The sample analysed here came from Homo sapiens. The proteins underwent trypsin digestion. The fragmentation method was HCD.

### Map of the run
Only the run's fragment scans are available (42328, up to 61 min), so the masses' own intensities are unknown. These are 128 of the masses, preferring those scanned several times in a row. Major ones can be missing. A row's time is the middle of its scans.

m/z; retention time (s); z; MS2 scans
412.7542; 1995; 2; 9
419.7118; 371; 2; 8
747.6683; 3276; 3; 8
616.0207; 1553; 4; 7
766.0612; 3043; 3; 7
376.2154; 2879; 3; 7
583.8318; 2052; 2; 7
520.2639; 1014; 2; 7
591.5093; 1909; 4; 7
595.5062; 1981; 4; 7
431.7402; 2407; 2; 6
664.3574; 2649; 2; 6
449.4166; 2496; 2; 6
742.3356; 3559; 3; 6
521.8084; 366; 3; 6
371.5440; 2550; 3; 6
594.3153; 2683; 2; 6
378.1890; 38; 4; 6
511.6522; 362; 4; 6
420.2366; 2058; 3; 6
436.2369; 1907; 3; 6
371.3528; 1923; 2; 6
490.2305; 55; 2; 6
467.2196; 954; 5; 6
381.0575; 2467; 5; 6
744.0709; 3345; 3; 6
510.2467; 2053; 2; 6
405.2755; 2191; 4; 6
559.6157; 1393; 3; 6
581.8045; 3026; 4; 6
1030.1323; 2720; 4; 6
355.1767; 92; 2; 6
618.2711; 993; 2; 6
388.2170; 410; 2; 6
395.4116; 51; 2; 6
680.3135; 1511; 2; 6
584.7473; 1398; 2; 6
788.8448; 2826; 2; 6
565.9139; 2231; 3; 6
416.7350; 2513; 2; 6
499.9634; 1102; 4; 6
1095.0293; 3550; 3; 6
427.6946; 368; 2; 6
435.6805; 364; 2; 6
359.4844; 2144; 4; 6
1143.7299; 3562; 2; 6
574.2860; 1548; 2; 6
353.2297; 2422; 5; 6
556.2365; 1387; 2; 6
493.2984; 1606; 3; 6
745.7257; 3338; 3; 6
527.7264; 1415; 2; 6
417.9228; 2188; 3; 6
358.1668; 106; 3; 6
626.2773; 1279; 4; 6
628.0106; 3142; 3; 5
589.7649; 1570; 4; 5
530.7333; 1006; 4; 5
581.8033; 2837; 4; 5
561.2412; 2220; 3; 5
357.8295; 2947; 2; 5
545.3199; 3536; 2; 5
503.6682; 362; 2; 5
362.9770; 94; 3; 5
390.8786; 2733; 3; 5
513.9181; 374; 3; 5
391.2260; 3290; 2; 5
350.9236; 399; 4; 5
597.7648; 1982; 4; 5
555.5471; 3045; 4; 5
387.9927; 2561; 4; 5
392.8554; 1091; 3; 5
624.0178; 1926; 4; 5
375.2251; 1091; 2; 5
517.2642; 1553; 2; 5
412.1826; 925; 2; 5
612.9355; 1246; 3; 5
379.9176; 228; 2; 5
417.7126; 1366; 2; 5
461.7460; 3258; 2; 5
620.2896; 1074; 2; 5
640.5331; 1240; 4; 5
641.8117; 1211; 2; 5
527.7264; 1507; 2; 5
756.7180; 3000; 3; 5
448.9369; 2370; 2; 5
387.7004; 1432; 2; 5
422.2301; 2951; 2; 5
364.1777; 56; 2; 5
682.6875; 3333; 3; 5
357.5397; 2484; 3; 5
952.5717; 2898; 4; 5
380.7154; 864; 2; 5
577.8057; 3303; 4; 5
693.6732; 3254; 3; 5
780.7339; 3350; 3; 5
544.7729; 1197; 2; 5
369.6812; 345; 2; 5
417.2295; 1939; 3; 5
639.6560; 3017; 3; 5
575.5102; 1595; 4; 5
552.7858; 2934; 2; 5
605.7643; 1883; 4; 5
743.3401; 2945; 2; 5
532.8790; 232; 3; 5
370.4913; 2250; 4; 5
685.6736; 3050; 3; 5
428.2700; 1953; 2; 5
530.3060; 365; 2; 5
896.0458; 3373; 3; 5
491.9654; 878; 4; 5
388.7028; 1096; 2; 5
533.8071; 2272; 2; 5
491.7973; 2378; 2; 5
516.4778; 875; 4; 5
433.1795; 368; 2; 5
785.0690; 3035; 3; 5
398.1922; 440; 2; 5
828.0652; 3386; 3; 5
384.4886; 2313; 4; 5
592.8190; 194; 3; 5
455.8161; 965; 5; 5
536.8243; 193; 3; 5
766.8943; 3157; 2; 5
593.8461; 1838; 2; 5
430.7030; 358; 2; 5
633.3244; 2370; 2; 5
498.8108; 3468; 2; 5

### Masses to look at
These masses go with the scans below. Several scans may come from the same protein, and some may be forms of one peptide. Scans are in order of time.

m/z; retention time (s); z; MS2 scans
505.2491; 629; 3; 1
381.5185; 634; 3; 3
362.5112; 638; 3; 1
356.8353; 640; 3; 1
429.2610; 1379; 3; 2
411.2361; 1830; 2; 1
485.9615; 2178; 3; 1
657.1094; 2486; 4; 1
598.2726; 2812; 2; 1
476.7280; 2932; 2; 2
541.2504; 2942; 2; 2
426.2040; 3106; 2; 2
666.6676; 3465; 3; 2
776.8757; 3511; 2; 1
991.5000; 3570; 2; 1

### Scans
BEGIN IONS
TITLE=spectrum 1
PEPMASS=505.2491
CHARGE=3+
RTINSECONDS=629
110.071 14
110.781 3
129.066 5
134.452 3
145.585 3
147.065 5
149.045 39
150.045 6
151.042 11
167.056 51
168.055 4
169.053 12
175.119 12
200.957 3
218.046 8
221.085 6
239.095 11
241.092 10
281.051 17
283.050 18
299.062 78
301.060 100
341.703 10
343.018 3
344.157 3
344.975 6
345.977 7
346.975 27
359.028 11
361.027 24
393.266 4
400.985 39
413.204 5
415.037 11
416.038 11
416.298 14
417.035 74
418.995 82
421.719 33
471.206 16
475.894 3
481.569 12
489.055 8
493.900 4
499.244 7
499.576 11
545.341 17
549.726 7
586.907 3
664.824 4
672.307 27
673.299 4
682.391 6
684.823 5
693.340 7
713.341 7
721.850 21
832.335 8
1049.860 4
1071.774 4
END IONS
Fragment assignments:
y1: 175.12
y3: 416.30
y4: 545.34
y5²⁺: 341.70
y6²⁺: 421.72
y10²⁺: 664.82
y11²⁺: 693.34
y12²⁺: 721.85
y12³⁺: 481.57
b2: 129.07
b7: 672.31
b8: 832.34
b10²⁺: 549.73
y6-NH3²⁺: 413.20
y11-NH3²⁺: 684.82
y12-NH3²⁺: 713.34
prec-H2O³⁺: 499.24
prec-NH3³⁺: 499.58
Imm-H: 110.07
Possible identities:
1) AGGSRQDC[+57.0215]HEKIR (confidence 99%)

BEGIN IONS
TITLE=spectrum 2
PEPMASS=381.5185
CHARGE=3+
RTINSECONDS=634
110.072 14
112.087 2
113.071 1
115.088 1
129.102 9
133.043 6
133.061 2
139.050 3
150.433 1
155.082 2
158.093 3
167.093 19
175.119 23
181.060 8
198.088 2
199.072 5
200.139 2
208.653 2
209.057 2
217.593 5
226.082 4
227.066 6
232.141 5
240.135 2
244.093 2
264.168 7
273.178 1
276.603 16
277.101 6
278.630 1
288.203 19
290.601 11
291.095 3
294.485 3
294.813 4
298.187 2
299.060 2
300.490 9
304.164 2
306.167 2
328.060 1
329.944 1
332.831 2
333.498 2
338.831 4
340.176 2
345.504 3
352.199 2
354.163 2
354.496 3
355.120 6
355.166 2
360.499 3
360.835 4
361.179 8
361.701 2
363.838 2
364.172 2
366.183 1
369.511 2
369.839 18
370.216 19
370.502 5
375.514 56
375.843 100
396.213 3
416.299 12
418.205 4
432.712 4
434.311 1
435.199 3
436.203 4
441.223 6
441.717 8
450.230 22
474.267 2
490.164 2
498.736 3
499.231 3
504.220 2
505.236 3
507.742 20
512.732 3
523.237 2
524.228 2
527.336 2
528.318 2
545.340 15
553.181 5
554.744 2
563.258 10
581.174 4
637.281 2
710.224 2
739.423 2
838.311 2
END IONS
Compared with scan 1, this peptide measures about 371.19 Da lighter. Recurring here: that scan's y1, y3 and y4. Shifted by that mass, divided by the ion's charge: scan 1's y11²⁺ to 507.74 (y7²⁺ here).
Fragment assignments:
y1: 175.12
y2: 288.20
y3: 416.30
y3²⁺: 208.65
y4: 545.34
y4²⁺: 273.18
y5: 739.42
y5²⁺: 370.22
y6²⁺: 450.23
y6³⁺: 300.49
y7²⁺: 507.74
y7³⁺: 338.83
b2: 244.09
y1-NH3: 158.09
y3-NH3²⁺: 200.14
y4-H2O: 527.34
y4-NH3: 528.32
y4-H2O²⁺: 264.17
y5-NH3²⁺: 361.70
y6-H2O²⁺: 441.22
y6-NH3²⁺: 441.72
y7-H2O²⁺: 498.74
y7-NH3²⁺: 499.23
b2-H2O: 226.08
b2-NH3: 227.07
b4-NH3: 581.17
b4-H2O²⁺: 290.60
b4-NH3²⁺: 291.10
b5-NH3: 710.22
b5-H2O²⁺: 355.12
b6-NH3: 838.31
prec-H2O³⁺: 375.51
prec-NH3³⁺: 375.84
Imm-H: 110.07
Imm-R-NH3: 112.09
Imm-C(cam): 133.04
Possible identities:
1) QDC[+57.0215]H[+57.0215]EKIR (confidence 90%)

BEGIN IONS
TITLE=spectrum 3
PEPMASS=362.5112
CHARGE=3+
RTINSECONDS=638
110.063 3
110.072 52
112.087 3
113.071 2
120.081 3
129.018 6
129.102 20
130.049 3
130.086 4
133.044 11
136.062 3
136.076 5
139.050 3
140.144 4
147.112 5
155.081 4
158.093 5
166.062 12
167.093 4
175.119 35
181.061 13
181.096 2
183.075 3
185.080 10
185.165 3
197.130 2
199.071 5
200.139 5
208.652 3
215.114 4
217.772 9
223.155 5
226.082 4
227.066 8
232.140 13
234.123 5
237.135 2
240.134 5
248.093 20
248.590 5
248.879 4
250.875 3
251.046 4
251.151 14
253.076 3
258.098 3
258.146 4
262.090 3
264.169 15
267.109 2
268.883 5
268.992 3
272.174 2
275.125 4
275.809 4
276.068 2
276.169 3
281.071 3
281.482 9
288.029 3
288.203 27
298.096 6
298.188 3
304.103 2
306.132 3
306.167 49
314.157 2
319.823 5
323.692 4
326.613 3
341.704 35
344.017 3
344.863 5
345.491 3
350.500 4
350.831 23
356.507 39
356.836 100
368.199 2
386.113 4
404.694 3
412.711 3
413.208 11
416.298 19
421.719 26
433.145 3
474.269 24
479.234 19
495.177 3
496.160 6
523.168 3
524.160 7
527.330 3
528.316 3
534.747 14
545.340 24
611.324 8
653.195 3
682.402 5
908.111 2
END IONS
Compared with scan 2, this peptide measures about 57.02 Da lighter. The peaks in common include scan 2's y1, y2, y3, y3²⁺ and y4. Shifted by that mass, divided by the ion's charge: scan 2's y5 to 682.40, y5²⁺ to 341.70, y6²⁺ to 421.72, y6³⁺ to 281.48, y7²⁺ to 479.23.
Fragment assignments:
y1: 175.12
y2: 288.20
y3: 416.30
y3²⁺: 208.65
y4: 545.34
y5: 682.40
y5²⁺: 341.70
y6²⁺: 421.72
y6³⁺: 281.48
y7²⁺: 479.23
y7³⁺: 319.82
y1-NH3: 158.09
y3-NH3²⁺: 200.14
y4-H2O: 527.33
y4-NH3: 528.32
y4-H2O²⁺: 264.17
y6-H2O²⁺: 412.71
y6-NH3²⁺: 413.21
b2-H2O: 226.08
b2-NH3: 227.07
b3-H2O: 386.11
b4-H2O: 523.17
b4-NH3: 524.16
b4-H2O²⁺: 262.09
b5-NH3: 653.20
b5-H2O²⁺: 326.61
prec-H2O³⁺: 356.51
prec-NH3³⁺: 356.84
EK-H2O internal: 240.13
EK internal: 258.15
HE internal: 267.11
C[+57.0215]H internal: 298.10
Imm-H: 110.07
Imm-R-NH3: 112.09
Imm-C(cam): 133.04
Possible identities:
1) QDC[+57.0215]HEKIR (confidence 99%)

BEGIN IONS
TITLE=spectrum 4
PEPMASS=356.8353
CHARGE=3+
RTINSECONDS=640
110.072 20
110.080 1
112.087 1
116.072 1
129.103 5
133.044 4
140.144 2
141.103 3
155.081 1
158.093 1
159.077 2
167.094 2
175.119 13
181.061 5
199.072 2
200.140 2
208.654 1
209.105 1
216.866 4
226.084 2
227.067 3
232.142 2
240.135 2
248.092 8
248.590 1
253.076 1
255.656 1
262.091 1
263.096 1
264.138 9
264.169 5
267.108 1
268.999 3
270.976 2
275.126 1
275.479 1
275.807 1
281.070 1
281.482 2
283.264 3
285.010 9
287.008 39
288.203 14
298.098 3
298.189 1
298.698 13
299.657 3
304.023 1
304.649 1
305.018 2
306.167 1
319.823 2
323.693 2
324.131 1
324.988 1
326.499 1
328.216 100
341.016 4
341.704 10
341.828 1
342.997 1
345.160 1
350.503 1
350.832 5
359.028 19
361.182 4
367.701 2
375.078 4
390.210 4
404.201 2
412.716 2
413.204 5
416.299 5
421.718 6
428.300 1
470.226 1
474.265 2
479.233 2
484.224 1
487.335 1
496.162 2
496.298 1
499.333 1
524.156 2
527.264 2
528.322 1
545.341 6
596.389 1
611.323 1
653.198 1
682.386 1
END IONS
Relative to scan 3, this peptide measures about 17.03 Da lighter. Shared peaks include that scan's y3, y3²⁺, y4, y5²⁺, y6²⁺, y6³⁺, y7²⁺ and y7³⁺.
Fragment assignments:
y1: 175.12
y2: 288.20
y3: 416.30
y3²⁺: 208.65
y4: 545.34
y5²⁺: 341.70
y6²⁺: 421.72
y6³⁺: 281.48
y7²⁺: 479.23
y7³⁺: 319.82
b2: 227.07
b4: 524.16
b5: 653.20
y1-NH3: 158.09
y3-NH3²⁺: 200.14
y4-H2O²⁺: 264.17
y6-H2O²⁺: 412.72
y6-NH3²⁺: 413.20
y7-H2O²⁺: 470.23
a2: 199.07
a4: 496.16
prec-H2O³⁺: 350.83
Imm-H: 110.07
Imm-R-NH3: 112.09
Imm-C(cam): 133.04
Possible identities:
1) [-17.0265]-QDC[+57.0215]HEKIR (confidence 99%)

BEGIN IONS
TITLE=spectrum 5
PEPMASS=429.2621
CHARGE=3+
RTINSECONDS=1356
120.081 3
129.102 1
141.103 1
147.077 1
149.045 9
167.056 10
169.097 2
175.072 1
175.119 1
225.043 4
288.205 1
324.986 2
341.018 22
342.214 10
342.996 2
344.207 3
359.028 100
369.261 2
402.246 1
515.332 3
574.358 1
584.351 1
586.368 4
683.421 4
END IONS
Fragment assignments:
y6: 574.36
b3: 369.26
b5: 584.35
y1-H2O: 129.10
Possible identities:
1) RVLSQQAASVVK (confidence 70%)

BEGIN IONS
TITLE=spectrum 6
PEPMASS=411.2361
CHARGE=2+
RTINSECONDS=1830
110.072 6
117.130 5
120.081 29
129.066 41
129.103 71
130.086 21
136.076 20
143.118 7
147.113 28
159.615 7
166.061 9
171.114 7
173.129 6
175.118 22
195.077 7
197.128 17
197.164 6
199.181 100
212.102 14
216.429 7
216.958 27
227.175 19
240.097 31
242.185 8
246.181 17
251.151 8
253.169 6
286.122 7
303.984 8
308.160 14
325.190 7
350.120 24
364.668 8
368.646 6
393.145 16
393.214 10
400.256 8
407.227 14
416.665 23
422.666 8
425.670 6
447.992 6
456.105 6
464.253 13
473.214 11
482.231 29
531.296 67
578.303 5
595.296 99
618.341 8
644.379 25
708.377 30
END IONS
Fragment assignments:
y1: 147.11
y2: 246.18
y3: 393.21
y4: 464.25
y5: 595.30
y6: 708.38
b2: 227.18
y1-H2O: 129.10
y1-NH3: 130.09
y4-CH4SO: 400.26
y5-CH4SO: 531.30
y6-CH4SO: 644.38
a2: 199.18
MAM[+15.9949] internal: 350.12
Possible identities:
1) IIMAM[+15.9949]VK (confidence 99%)

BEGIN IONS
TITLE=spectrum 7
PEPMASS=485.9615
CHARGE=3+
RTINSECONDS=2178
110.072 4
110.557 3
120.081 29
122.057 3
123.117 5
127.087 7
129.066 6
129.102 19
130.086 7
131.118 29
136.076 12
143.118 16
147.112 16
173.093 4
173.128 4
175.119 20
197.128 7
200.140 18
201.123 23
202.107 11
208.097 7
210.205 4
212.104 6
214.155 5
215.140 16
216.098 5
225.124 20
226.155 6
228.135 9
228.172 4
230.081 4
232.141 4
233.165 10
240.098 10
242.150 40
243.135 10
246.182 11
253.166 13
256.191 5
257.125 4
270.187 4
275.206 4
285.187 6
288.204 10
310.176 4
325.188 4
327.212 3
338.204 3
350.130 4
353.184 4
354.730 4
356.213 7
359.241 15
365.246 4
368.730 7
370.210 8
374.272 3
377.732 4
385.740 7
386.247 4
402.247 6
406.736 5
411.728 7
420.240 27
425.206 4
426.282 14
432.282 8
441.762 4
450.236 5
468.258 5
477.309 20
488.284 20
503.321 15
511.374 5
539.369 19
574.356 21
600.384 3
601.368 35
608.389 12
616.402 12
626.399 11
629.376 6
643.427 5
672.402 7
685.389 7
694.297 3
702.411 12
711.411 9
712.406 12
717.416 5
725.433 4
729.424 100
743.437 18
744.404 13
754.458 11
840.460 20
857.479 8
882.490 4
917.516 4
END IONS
Fragment assignments:
y1: 147.11
y2: 246.18
y3²⁺: 173.13
y4: 432.28
y5: 503.32
y6: 574.36
y7: 702.41
y9: 917.52
b2: 327.21
b3: 426.28
b4: 539.37
b4²⁺: 270.19
b5: 626.40
b6: 754.46
b6²⁺: 377.73
b7²⁺: 441.76
y1-H2O: 129.10
y1-NH3: 130.09
y2-H2O: 228.17
y7-NH3: 685.39
y8-H2O²⁺: 406.74
b5-H2O: 608.39
b6-H2O²⁺: 368.73
a1: 143.12
a4: 511.37
Possible identities:
1) [+57.0215]-IRVLSQQAASVVK (confidence 60%)

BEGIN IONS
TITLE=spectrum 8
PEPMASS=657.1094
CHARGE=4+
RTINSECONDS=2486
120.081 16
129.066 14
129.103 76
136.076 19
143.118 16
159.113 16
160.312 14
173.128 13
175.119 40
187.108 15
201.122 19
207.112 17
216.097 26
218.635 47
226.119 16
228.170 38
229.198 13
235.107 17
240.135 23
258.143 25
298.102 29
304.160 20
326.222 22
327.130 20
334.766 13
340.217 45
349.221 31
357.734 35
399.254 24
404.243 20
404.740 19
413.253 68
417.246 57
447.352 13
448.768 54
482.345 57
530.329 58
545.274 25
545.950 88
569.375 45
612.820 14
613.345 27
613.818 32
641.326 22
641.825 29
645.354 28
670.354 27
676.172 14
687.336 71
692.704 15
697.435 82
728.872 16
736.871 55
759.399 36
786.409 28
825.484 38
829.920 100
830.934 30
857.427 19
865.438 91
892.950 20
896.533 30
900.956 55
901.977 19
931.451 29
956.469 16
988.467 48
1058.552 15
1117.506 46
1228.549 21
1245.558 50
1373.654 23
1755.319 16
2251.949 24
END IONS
Fragment assignments:
y1: 175.12
y2: 304.16
y3: 417.25
y4: 530.33
y5: 645.35
y6: 759.40
y8: 931.45
y9: 988.47
y10: 1117.51
y11: 1245.56
y12: 1373.65
y12²⁺: 687.34
y13²⁺: 736.87
y14²⁺: 786.41
y15²⁺: 829.92
y16²⁺: 865.44
y17²⁺: 900.96
b4: 482.35
b5: 569.38
b6: 697.44
b6²⁺: 349.22
b7²⁺: 413.25
b8: 896.53
b8²⁺: 448.77
y11-NH3: 1228.55
y18-NH3²⁺: 956.47
b6-H2O²⁺: 340.22
b7-H2O²⁺: 404.24
b7-NH3²⁺: 404.74
SV-CO internal: 159.11
LS-CO internal: 173.13
SV internal: 187.11
LS internal: 201.12
SQ internal: 216.10
VK internal: 228.17
ASV-H2O internal: 240.14
ASV internal: 258.14
Possible identities:
1) IRVLSQQAASVVKQEGGDNDLIER (confidence 99%)

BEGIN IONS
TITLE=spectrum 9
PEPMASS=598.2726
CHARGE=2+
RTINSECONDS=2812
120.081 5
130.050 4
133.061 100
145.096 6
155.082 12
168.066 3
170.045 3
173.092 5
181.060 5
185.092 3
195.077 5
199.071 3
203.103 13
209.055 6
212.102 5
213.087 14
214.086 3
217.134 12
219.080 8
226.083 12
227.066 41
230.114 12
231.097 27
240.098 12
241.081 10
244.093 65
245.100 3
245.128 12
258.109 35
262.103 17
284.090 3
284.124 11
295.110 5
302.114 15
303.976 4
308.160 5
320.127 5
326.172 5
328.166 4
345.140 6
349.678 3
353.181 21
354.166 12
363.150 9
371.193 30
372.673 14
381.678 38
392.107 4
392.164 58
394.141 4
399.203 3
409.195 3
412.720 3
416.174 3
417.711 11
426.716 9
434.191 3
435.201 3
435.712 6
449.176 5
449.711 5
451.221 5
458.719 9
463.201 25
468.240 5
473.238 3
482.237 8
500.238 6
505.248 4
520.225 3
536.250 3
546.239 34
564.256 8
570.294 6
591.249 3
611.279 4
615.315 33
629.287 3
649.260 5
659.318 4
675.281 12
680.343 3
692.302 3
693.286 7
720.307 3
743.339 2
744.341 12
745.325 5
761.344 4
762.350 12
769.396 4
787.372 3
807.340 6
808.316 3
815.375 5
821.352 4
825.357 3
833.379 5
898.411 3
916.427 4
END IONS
Fragment assignments:
y1: 133.06
y2: 262.10
y3: 363.15
y4: 434.19
b2: 258.11
b3: 371.19
b5: 615.32
b6: 762.35
b7: 833.38
y2-H2O: 244.09
y3-H2O: 345.14
y4-H2O: 416.17
y7-CH4SO: 761.34
y7-H2O: 807.34
y7-NH3: 808.32
b2-H2O: 240.10
b2-NH3: 241.08
b3-H2O: 353.18
b3-NH3: 354.17
b4-NH3: 451.22
b6-H2O: 744.34
b6-NH3: 745.33
b7-H2O: 815.38
b8-H2O: 916.43
a2: 230.11
AT-CO internal: 145.10
AT-H2O internal: 155.08
AT internal: 173.09
TE-CO internal: 203.10
TE-H2O internal: 213.09
PF-CO internal: 217.13
M[+15.9949]A internal: 219.08
TE internal: 231.10
PF internal: 245.13
FM[+15.9949] internal: 295.11
M[+15.9949]AT internal: 320.13
PFM[+15.9949] internal: 392.16
PFM[+15.9949]A internal: 463.20
LPFM[+15.9949] internal: 505.25
Imm-F: 120.08
Possible identities:
1) QELPFM[+15.9949]ATEN (confidence 99%)

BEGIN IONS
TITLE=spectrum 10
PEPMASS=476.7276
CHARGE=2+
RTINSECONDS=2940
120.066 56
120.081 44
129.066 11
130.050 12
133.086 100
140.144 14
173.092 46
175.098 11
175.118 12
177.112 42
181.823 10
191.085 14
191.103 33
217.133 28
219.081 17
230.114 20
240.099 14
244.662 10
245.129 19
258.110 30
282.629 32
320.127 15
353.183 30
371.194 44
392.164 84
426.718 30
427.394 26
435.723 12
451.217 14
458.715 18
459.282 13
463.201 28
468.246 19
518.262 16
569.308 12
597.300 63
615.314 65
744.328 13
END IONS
Relative to scan 9, this peptide measures about 243.09 Da lighter. The peaks in common include that scan's b2, b3 and b5. Shifted by that mass: that scan's y4 to 191.10 (y2 here).
Fragment assignments:
y1: 120.07
y2: 191.10
b2: 258.11
b3: 371.19
b4: 468.25
b5: 615.31
y2-H2O: 173.09
y3-H2O: 320.13
y5-CH4SO: 518.26
b2-H2O: 240.10
b3-H2O: 353.18
b4-NH3: 451.22
b5-H2O: 597.30
a2: 230.11
M[+15.9949]A-CO internal: 191.09
PF-CO internal: 217.13
M[+15.9949]A internal: 219.08
PF internal: 245.13
PFM[+15.9949] internal: 392.16
PFM[+15.9949]A internal: 463.20
Imm-F: 120.08
Possible identities:
1) QELPFM[+15.9949]AT (confidence 99%)

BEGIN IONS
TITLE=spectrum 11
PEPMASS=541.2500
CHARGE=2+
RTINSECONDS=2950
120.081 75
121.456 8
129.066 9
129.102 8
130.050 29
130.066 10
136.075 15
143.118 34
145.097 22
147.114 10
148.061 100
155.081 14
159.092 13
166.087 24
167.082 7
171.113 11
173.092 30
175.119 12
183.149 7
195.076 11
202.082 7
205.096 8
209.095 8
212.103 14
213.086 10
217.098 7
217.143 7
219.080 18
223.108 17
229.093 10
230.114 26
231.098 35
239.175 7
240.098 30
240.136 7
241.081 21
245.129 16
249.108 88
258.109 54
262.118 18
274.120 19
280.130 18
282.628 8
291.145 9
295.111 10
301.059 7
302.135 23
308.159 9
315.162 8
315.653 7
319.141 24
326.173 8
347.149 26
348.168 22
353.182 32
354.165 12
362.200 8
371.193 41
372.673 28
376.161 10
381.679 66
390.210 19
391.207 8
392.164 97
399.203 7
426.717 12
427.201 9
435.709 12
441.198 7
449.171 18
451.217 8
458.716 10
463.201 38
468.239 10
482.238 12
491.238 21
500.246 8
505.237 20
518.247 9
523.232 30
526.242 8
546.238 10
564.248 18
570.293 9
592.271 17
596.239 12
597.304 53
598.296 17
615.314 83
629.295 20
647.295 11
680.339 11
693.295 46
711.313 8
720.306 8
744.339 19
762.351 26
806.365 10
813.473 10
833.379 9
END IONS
Against scan 9, the neutral mass is about 114.05 Da lighter. Shared peaks include scan 9's b2, b3, b5, b6 and b7. Moved by the same mass: that scan's y2 to 148.06 (y1 here), y3 to 249.11 (y2 here).
Fragment assignments:
y1: 148.06
y2: 249.11
b2: 258.11
b3: 371.19
b4: 468.24
b5: 615.31
b6: 762.35
b7: 833.38
y1-H2O: 130.05
y2-H2O: 231.10
y3-H2O: 302.14
y4-H2O: 449.17
y5-H2O: 596.24
y6-H2O: 693.30
y7-H2O: 806.37
b2-H2O: 240.10
b2-NH3: 241.08
b3-H2O: 353.18
b3-NH3: 354.17
b4-NH3: 451.22
b5-H2O: 597.30
b6-H2O: 744.34
a2: 230.11
AT-CO internal: 145.10
AT-H2O internal: 155.08
AT internal: 173.09
M[+15.9949]A internal: 219.08
PF internal: 245.13
FM[+15.9949] internal: 295.11
PFM[+15.9949] internal: 392.16
PFM[+15.9949]A internal: 463.20
PFM[+15.9949]AT internal: 564.25
Imm-F: 120.08
Possible identities:
1) QELPFM[+15.9949]ATE (confidence 99%)

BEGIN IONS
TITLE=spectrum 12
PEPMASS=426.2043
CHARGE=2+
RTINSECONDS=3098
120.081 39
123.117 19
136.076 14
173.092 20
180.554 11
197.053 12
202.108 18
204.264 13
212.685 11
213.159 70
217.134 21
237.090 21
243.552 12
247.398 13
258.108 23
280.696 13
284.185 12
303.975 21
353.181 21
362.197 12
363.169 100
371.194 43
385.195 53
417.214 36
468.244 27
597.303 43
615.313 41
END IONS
Against scan 10, the neutral mass is about 101.05 Da lighter. The peaks in common include scan 10's b2, b3, b4 and b5.
Fragment assignments:
y2: 237.09
b2: 258.11
b3: 371.19
b4: 468.24
b5: 615.31
y2-CH4SO: 173.09
y4-CH4SO: 417.21
b3-H2O: 353.18
b5-H2O: 597.30
Imm-F: 120.08
Possible identities:
1) QELPFM[+15.9949]A (confidence 95%)

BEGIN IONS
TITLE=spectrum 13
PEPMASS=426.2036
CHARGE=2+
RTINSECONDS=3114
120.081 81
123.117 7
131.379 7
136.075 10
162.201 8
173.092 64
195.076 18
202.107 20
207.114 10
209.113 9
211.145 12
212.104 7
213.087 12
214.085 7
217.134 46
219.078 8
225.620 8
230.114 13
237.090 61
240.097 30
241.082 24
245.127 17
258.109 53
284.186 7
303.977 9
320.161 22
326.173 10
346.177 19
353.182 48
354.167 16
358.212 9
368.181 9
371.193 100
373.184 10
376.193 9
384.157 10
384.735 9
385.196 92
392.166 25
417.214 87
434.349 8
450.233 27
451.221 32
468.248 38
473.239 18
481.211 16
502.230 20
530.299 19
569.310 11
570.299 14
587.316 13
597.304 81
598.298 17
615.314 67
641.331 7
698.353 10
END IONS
The same precursor as scan 12 and at about the same time. Recurring here: that scan's b2, b3, b4, b5 and y2.
Fragment assignments:
y2: 237.09
y3: 384.16
y4: 481.21
b2: 258.11
b3: 371.19
b4: 468.25
b5: 615.31
y2-CH4SO: 173.09
y2-H2O: 219.08
y3-CH4SO: 320.16
y4-CH4SO: 417.21
y5-CH4SO: 530.30
b2-H2O: 240.10
b2-NH3: 241.08
b3-H2O: 353.18
b3-NH3: 354.17
b4-H2O: 450.23
b4-NH3: 451.22
b5-H2O: 597.30
b6-CH4SO: 698.35
a2: 230.11
a5: 587.32
LP internal: 211.15
PF-CO internal: 217.13
PF internal: 245.13
LPF internal: 358.21
PFM[+15.9949] internal: 392.17
Imm-F: 120.08
Possible identities:
1) QELPFM[+15.9949]A (confidence 95%)

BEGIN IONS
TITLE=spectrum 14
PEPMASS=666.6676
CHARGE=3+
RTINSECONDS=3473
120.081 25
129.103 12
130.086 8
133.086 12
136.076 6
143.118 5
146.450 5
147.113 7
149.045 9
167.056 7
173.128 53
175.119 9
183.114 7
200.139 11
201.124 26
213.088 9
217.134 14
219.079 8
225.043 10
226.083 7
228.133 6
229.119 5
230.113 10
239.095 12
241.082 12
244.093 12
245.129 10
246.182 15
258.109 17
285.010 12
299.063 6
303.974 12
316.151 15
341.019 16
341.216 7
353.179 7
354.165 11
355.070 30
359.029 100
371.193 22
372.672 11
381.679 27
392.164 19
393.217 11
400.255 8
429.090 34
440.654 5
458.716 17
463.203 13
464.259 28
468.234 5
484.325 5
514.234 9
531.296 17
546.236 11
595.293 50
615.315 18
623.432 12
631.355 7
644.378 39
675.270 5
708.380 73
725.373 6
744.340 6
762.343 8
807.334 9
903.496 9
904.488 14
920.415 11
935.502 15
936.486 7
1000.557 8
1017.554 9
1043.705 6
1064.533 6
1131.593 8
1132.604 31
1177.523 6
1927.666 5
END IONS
Relative to scan 9, the neutral mass is about 802.45 Da heavier. Recurring here: scan 9's b2, b3, b5 and b6. Shifted by that mass: scan 9's y1 to 935.50 (y8 here).
Fragment assignments:
y1: 147.11
y2: 246.18
y3: 393.22
y4: 464.26
y5: 595.29
y6: 708.38
y8: 935.50
b2: 258.11
b3: 371.19
b5: 615.32
b6: 762.34
b10: 1177.52
y1-H2O: 129.10
y1-NH3: 130.09
y4-CH4SO: 400.26
y5-CH4SO: 531.30
y6-CH4SO: 644.38
y9-CH4SO: 1000.56
b2-NH3: 241.08
b3-H2O: 353.18
b3-NH3: 354.17
b6-H2O: 744.34
a2: 230.11
NII internal: 341.22
PFM[+15.9949] internal: 392.16
PFM[+15.9949]A internal: 463.20
Imm-F: 120.08
Possible identities:
1) QELPFM[+15.9949]ATENIIMAM[+15.9949]VK (confidence 99%)

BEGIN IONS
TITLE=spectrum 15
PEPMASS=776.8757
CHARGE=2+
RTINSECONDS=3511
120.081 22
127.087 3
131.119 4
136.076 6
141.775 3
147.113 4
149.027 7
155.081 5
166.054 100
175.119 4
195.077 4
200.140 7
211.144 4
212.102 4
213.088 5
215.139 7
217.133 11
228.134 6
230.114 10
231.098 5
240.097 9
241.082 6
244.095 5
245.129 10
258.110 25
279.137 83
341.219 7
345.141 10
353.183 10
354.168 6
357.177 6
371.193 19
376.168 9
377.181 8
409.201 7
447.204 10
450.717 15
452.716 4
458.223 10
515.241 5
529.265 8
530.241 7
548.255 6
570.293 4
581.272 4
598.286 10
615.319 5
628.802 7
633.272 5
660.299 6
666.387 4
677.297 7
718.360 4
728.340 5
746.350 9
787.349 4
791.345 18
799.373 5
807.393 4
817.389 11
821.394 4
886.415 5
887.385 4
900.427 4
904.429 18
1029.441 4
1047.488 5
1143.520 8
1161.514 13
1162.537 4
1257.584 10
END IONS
Compared with scan 9, the neutral mass is about 357.21 Da heavier. Shared peaks include scan 9's b2, b3 and b5.
Fragment assignments:
y1: 166.05
y2: 279.14
y7: 807.39
b2: 258.11
b3: 371.19
b5: 615.32
b6: 746.35
b7: 817.39
b9: 1047.49
b10: 1161.51
y2-CH4SO: 215.14
b2-H2O: 240.10
b2-NH3: 241.08
b3-H2O: 353.18
b3-NH3: 354.17
b5-NH3: 598.29
b6-H2O: 728.34
b7-H2O: 799.37
b8-H2O: 900.43
b10-H2O: 1143.52
b11-NH3: 1257.58
a2: 230.11
a6: 718.36
NI-CO internal: 200.14
LP internal: 211.14
TE-H2O internal: 213.09
PF-CO internal: 217.13
NI internal: 228.13
TE internal: 231.10
EN internal: 244.10
PF internal: 245.13
NII internal: 341.22
TEN internal: 345.14
ENI internal: 357.18
PFM internal: 376.17
PFMA internal: 447.20
TENI internal: 458.22
PFMAT internal: 548.26
PFMATE internal: 677.30
Imm-F: 120.08
Possible identities:
1) QELPFMATENIIM[+15.9949] (confidence 99%)

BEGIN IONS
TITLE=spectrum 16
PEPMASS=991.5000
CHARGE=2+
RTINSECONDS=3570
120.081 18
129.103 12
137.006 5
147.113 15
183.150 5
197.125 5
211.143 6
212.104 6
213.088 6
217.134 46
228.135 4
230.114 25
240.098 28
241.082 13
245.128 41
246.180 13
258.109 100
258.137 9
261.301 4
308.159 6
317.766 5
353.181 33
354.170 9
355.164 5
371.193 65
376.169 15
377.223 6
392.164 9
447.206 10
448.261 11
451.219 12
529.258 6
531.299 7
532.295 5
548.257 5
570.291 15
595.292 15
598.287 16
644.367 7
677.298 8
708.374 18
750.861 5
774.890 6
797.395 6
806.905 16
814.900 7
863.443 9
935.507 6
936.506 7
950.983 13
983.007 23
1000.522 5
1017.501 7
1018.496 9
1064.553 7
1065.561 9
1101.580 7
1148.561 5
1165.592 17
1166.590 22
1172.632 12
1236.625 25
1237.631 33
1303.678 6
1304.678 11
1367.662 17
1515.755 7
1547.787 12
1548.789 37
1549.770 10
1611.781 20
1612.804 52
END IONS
Compared with scan 14, the neutral mass is about 16.00 Da lighter. Recurring here: that scan's b2, b3, y1, y2, y5, y6 and y8. Shifted by that mass: scan 14's y3 to 377.22, y4 to 448.26.
Fragment assignments:
y1: 147.11
y2: 246.18
y3: 377.22
y4: 448.26
y5: 595.29
y6: 708.37
y8: 935.51
y9: 1064.55
y10: 1165.59
y11: 1236.63
y12: 1367.66
y14: 1611.78
b2: 258.11
b3: 371.19
y1-H2O: 129.10
y10-NH3: 1148.56
y11-CH4SO: 1172.63
y12-CH4SO: 1303.68
y14-CH4SO: 1547.79
y14-H2O²⁺: 797.40
b2-H2O: 240.10
b2-NH3: 241.08
b3-H2O: 353.18
b3-NH3: 354.17
b4-NH3: 451.22
b5-NH3: 598.29
a2: 230.11
LP-CO internal: 183.15
LP internal: 211.14
PF-CO internal: 217.13
NI internal: 228.14
PF internal: 245.13
PFM internal: 376.17
PFMA internal: 447.21
PFMAT internal: 548.26
PFMATE internal: 677.30
Imm-F: 120.08
y8+i: 936.51
y9+i: 1065.56
y10+i: 1166.59
y11+i: 1237.63
Possible identities:
1) QELPFMATENIIM[+15.9949]AMVK (confidence 98%)

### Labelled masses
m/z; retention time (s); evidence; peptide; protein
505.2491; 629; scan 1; AGGSRQDC[+57.0215]HEKIR; ADSL
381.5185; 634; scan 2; QDC[+57.0215]H[+57.0215]EKIR; ADSL
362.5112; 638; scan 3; QDC[+57.0215]HEKIR; ADSL
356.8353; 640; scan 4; [-17.0265]-QDC[+57.0215]HEKIR; ADSL
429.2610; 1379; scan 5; RVLSQQAASVVK (uncertain); ADSL, if the peptide is right
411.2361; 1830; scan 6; IIMAM[+15.9949]VK; ADSL
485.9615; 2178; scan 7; [+57.0215]-IRVLSQQAASVVK (uncertain); ADSL, if the peptide is right
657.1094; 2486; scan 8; IRVLSQQAASVVKQEGGDNDLIER; ADSL
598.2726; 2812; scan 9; QELPFM[+15.9949]ATEN; ADSL
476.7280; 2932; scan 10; QELPFM[+15.9949]AT; ADSL
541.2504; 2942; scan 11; QELPFM[+15.9949]ATE; ADSL
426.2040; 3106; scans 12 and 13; QELPFM[+15.9949]A; ADSL
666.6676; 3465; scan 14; QELPFM[+15.9949]ATENIIMAM[+15.9949]VK; ADSL
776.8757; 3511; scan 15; QELPFMATENIIM[+15.9949]; ADSL
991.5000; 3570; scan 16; QELPFMATENIIM[+15.9949]AMVK; ADSL

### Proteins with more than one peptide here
- Scans 1, 2, 3, 4, 6, 8, 9, 10, 11, 12, 13, 14, 15 and 16: 10 peptides of Adenylosuccinate lyase (ADSL, P30566). These scans cover residues 375-426 of its 484 residues. Scans 5 and 7 may belong here too.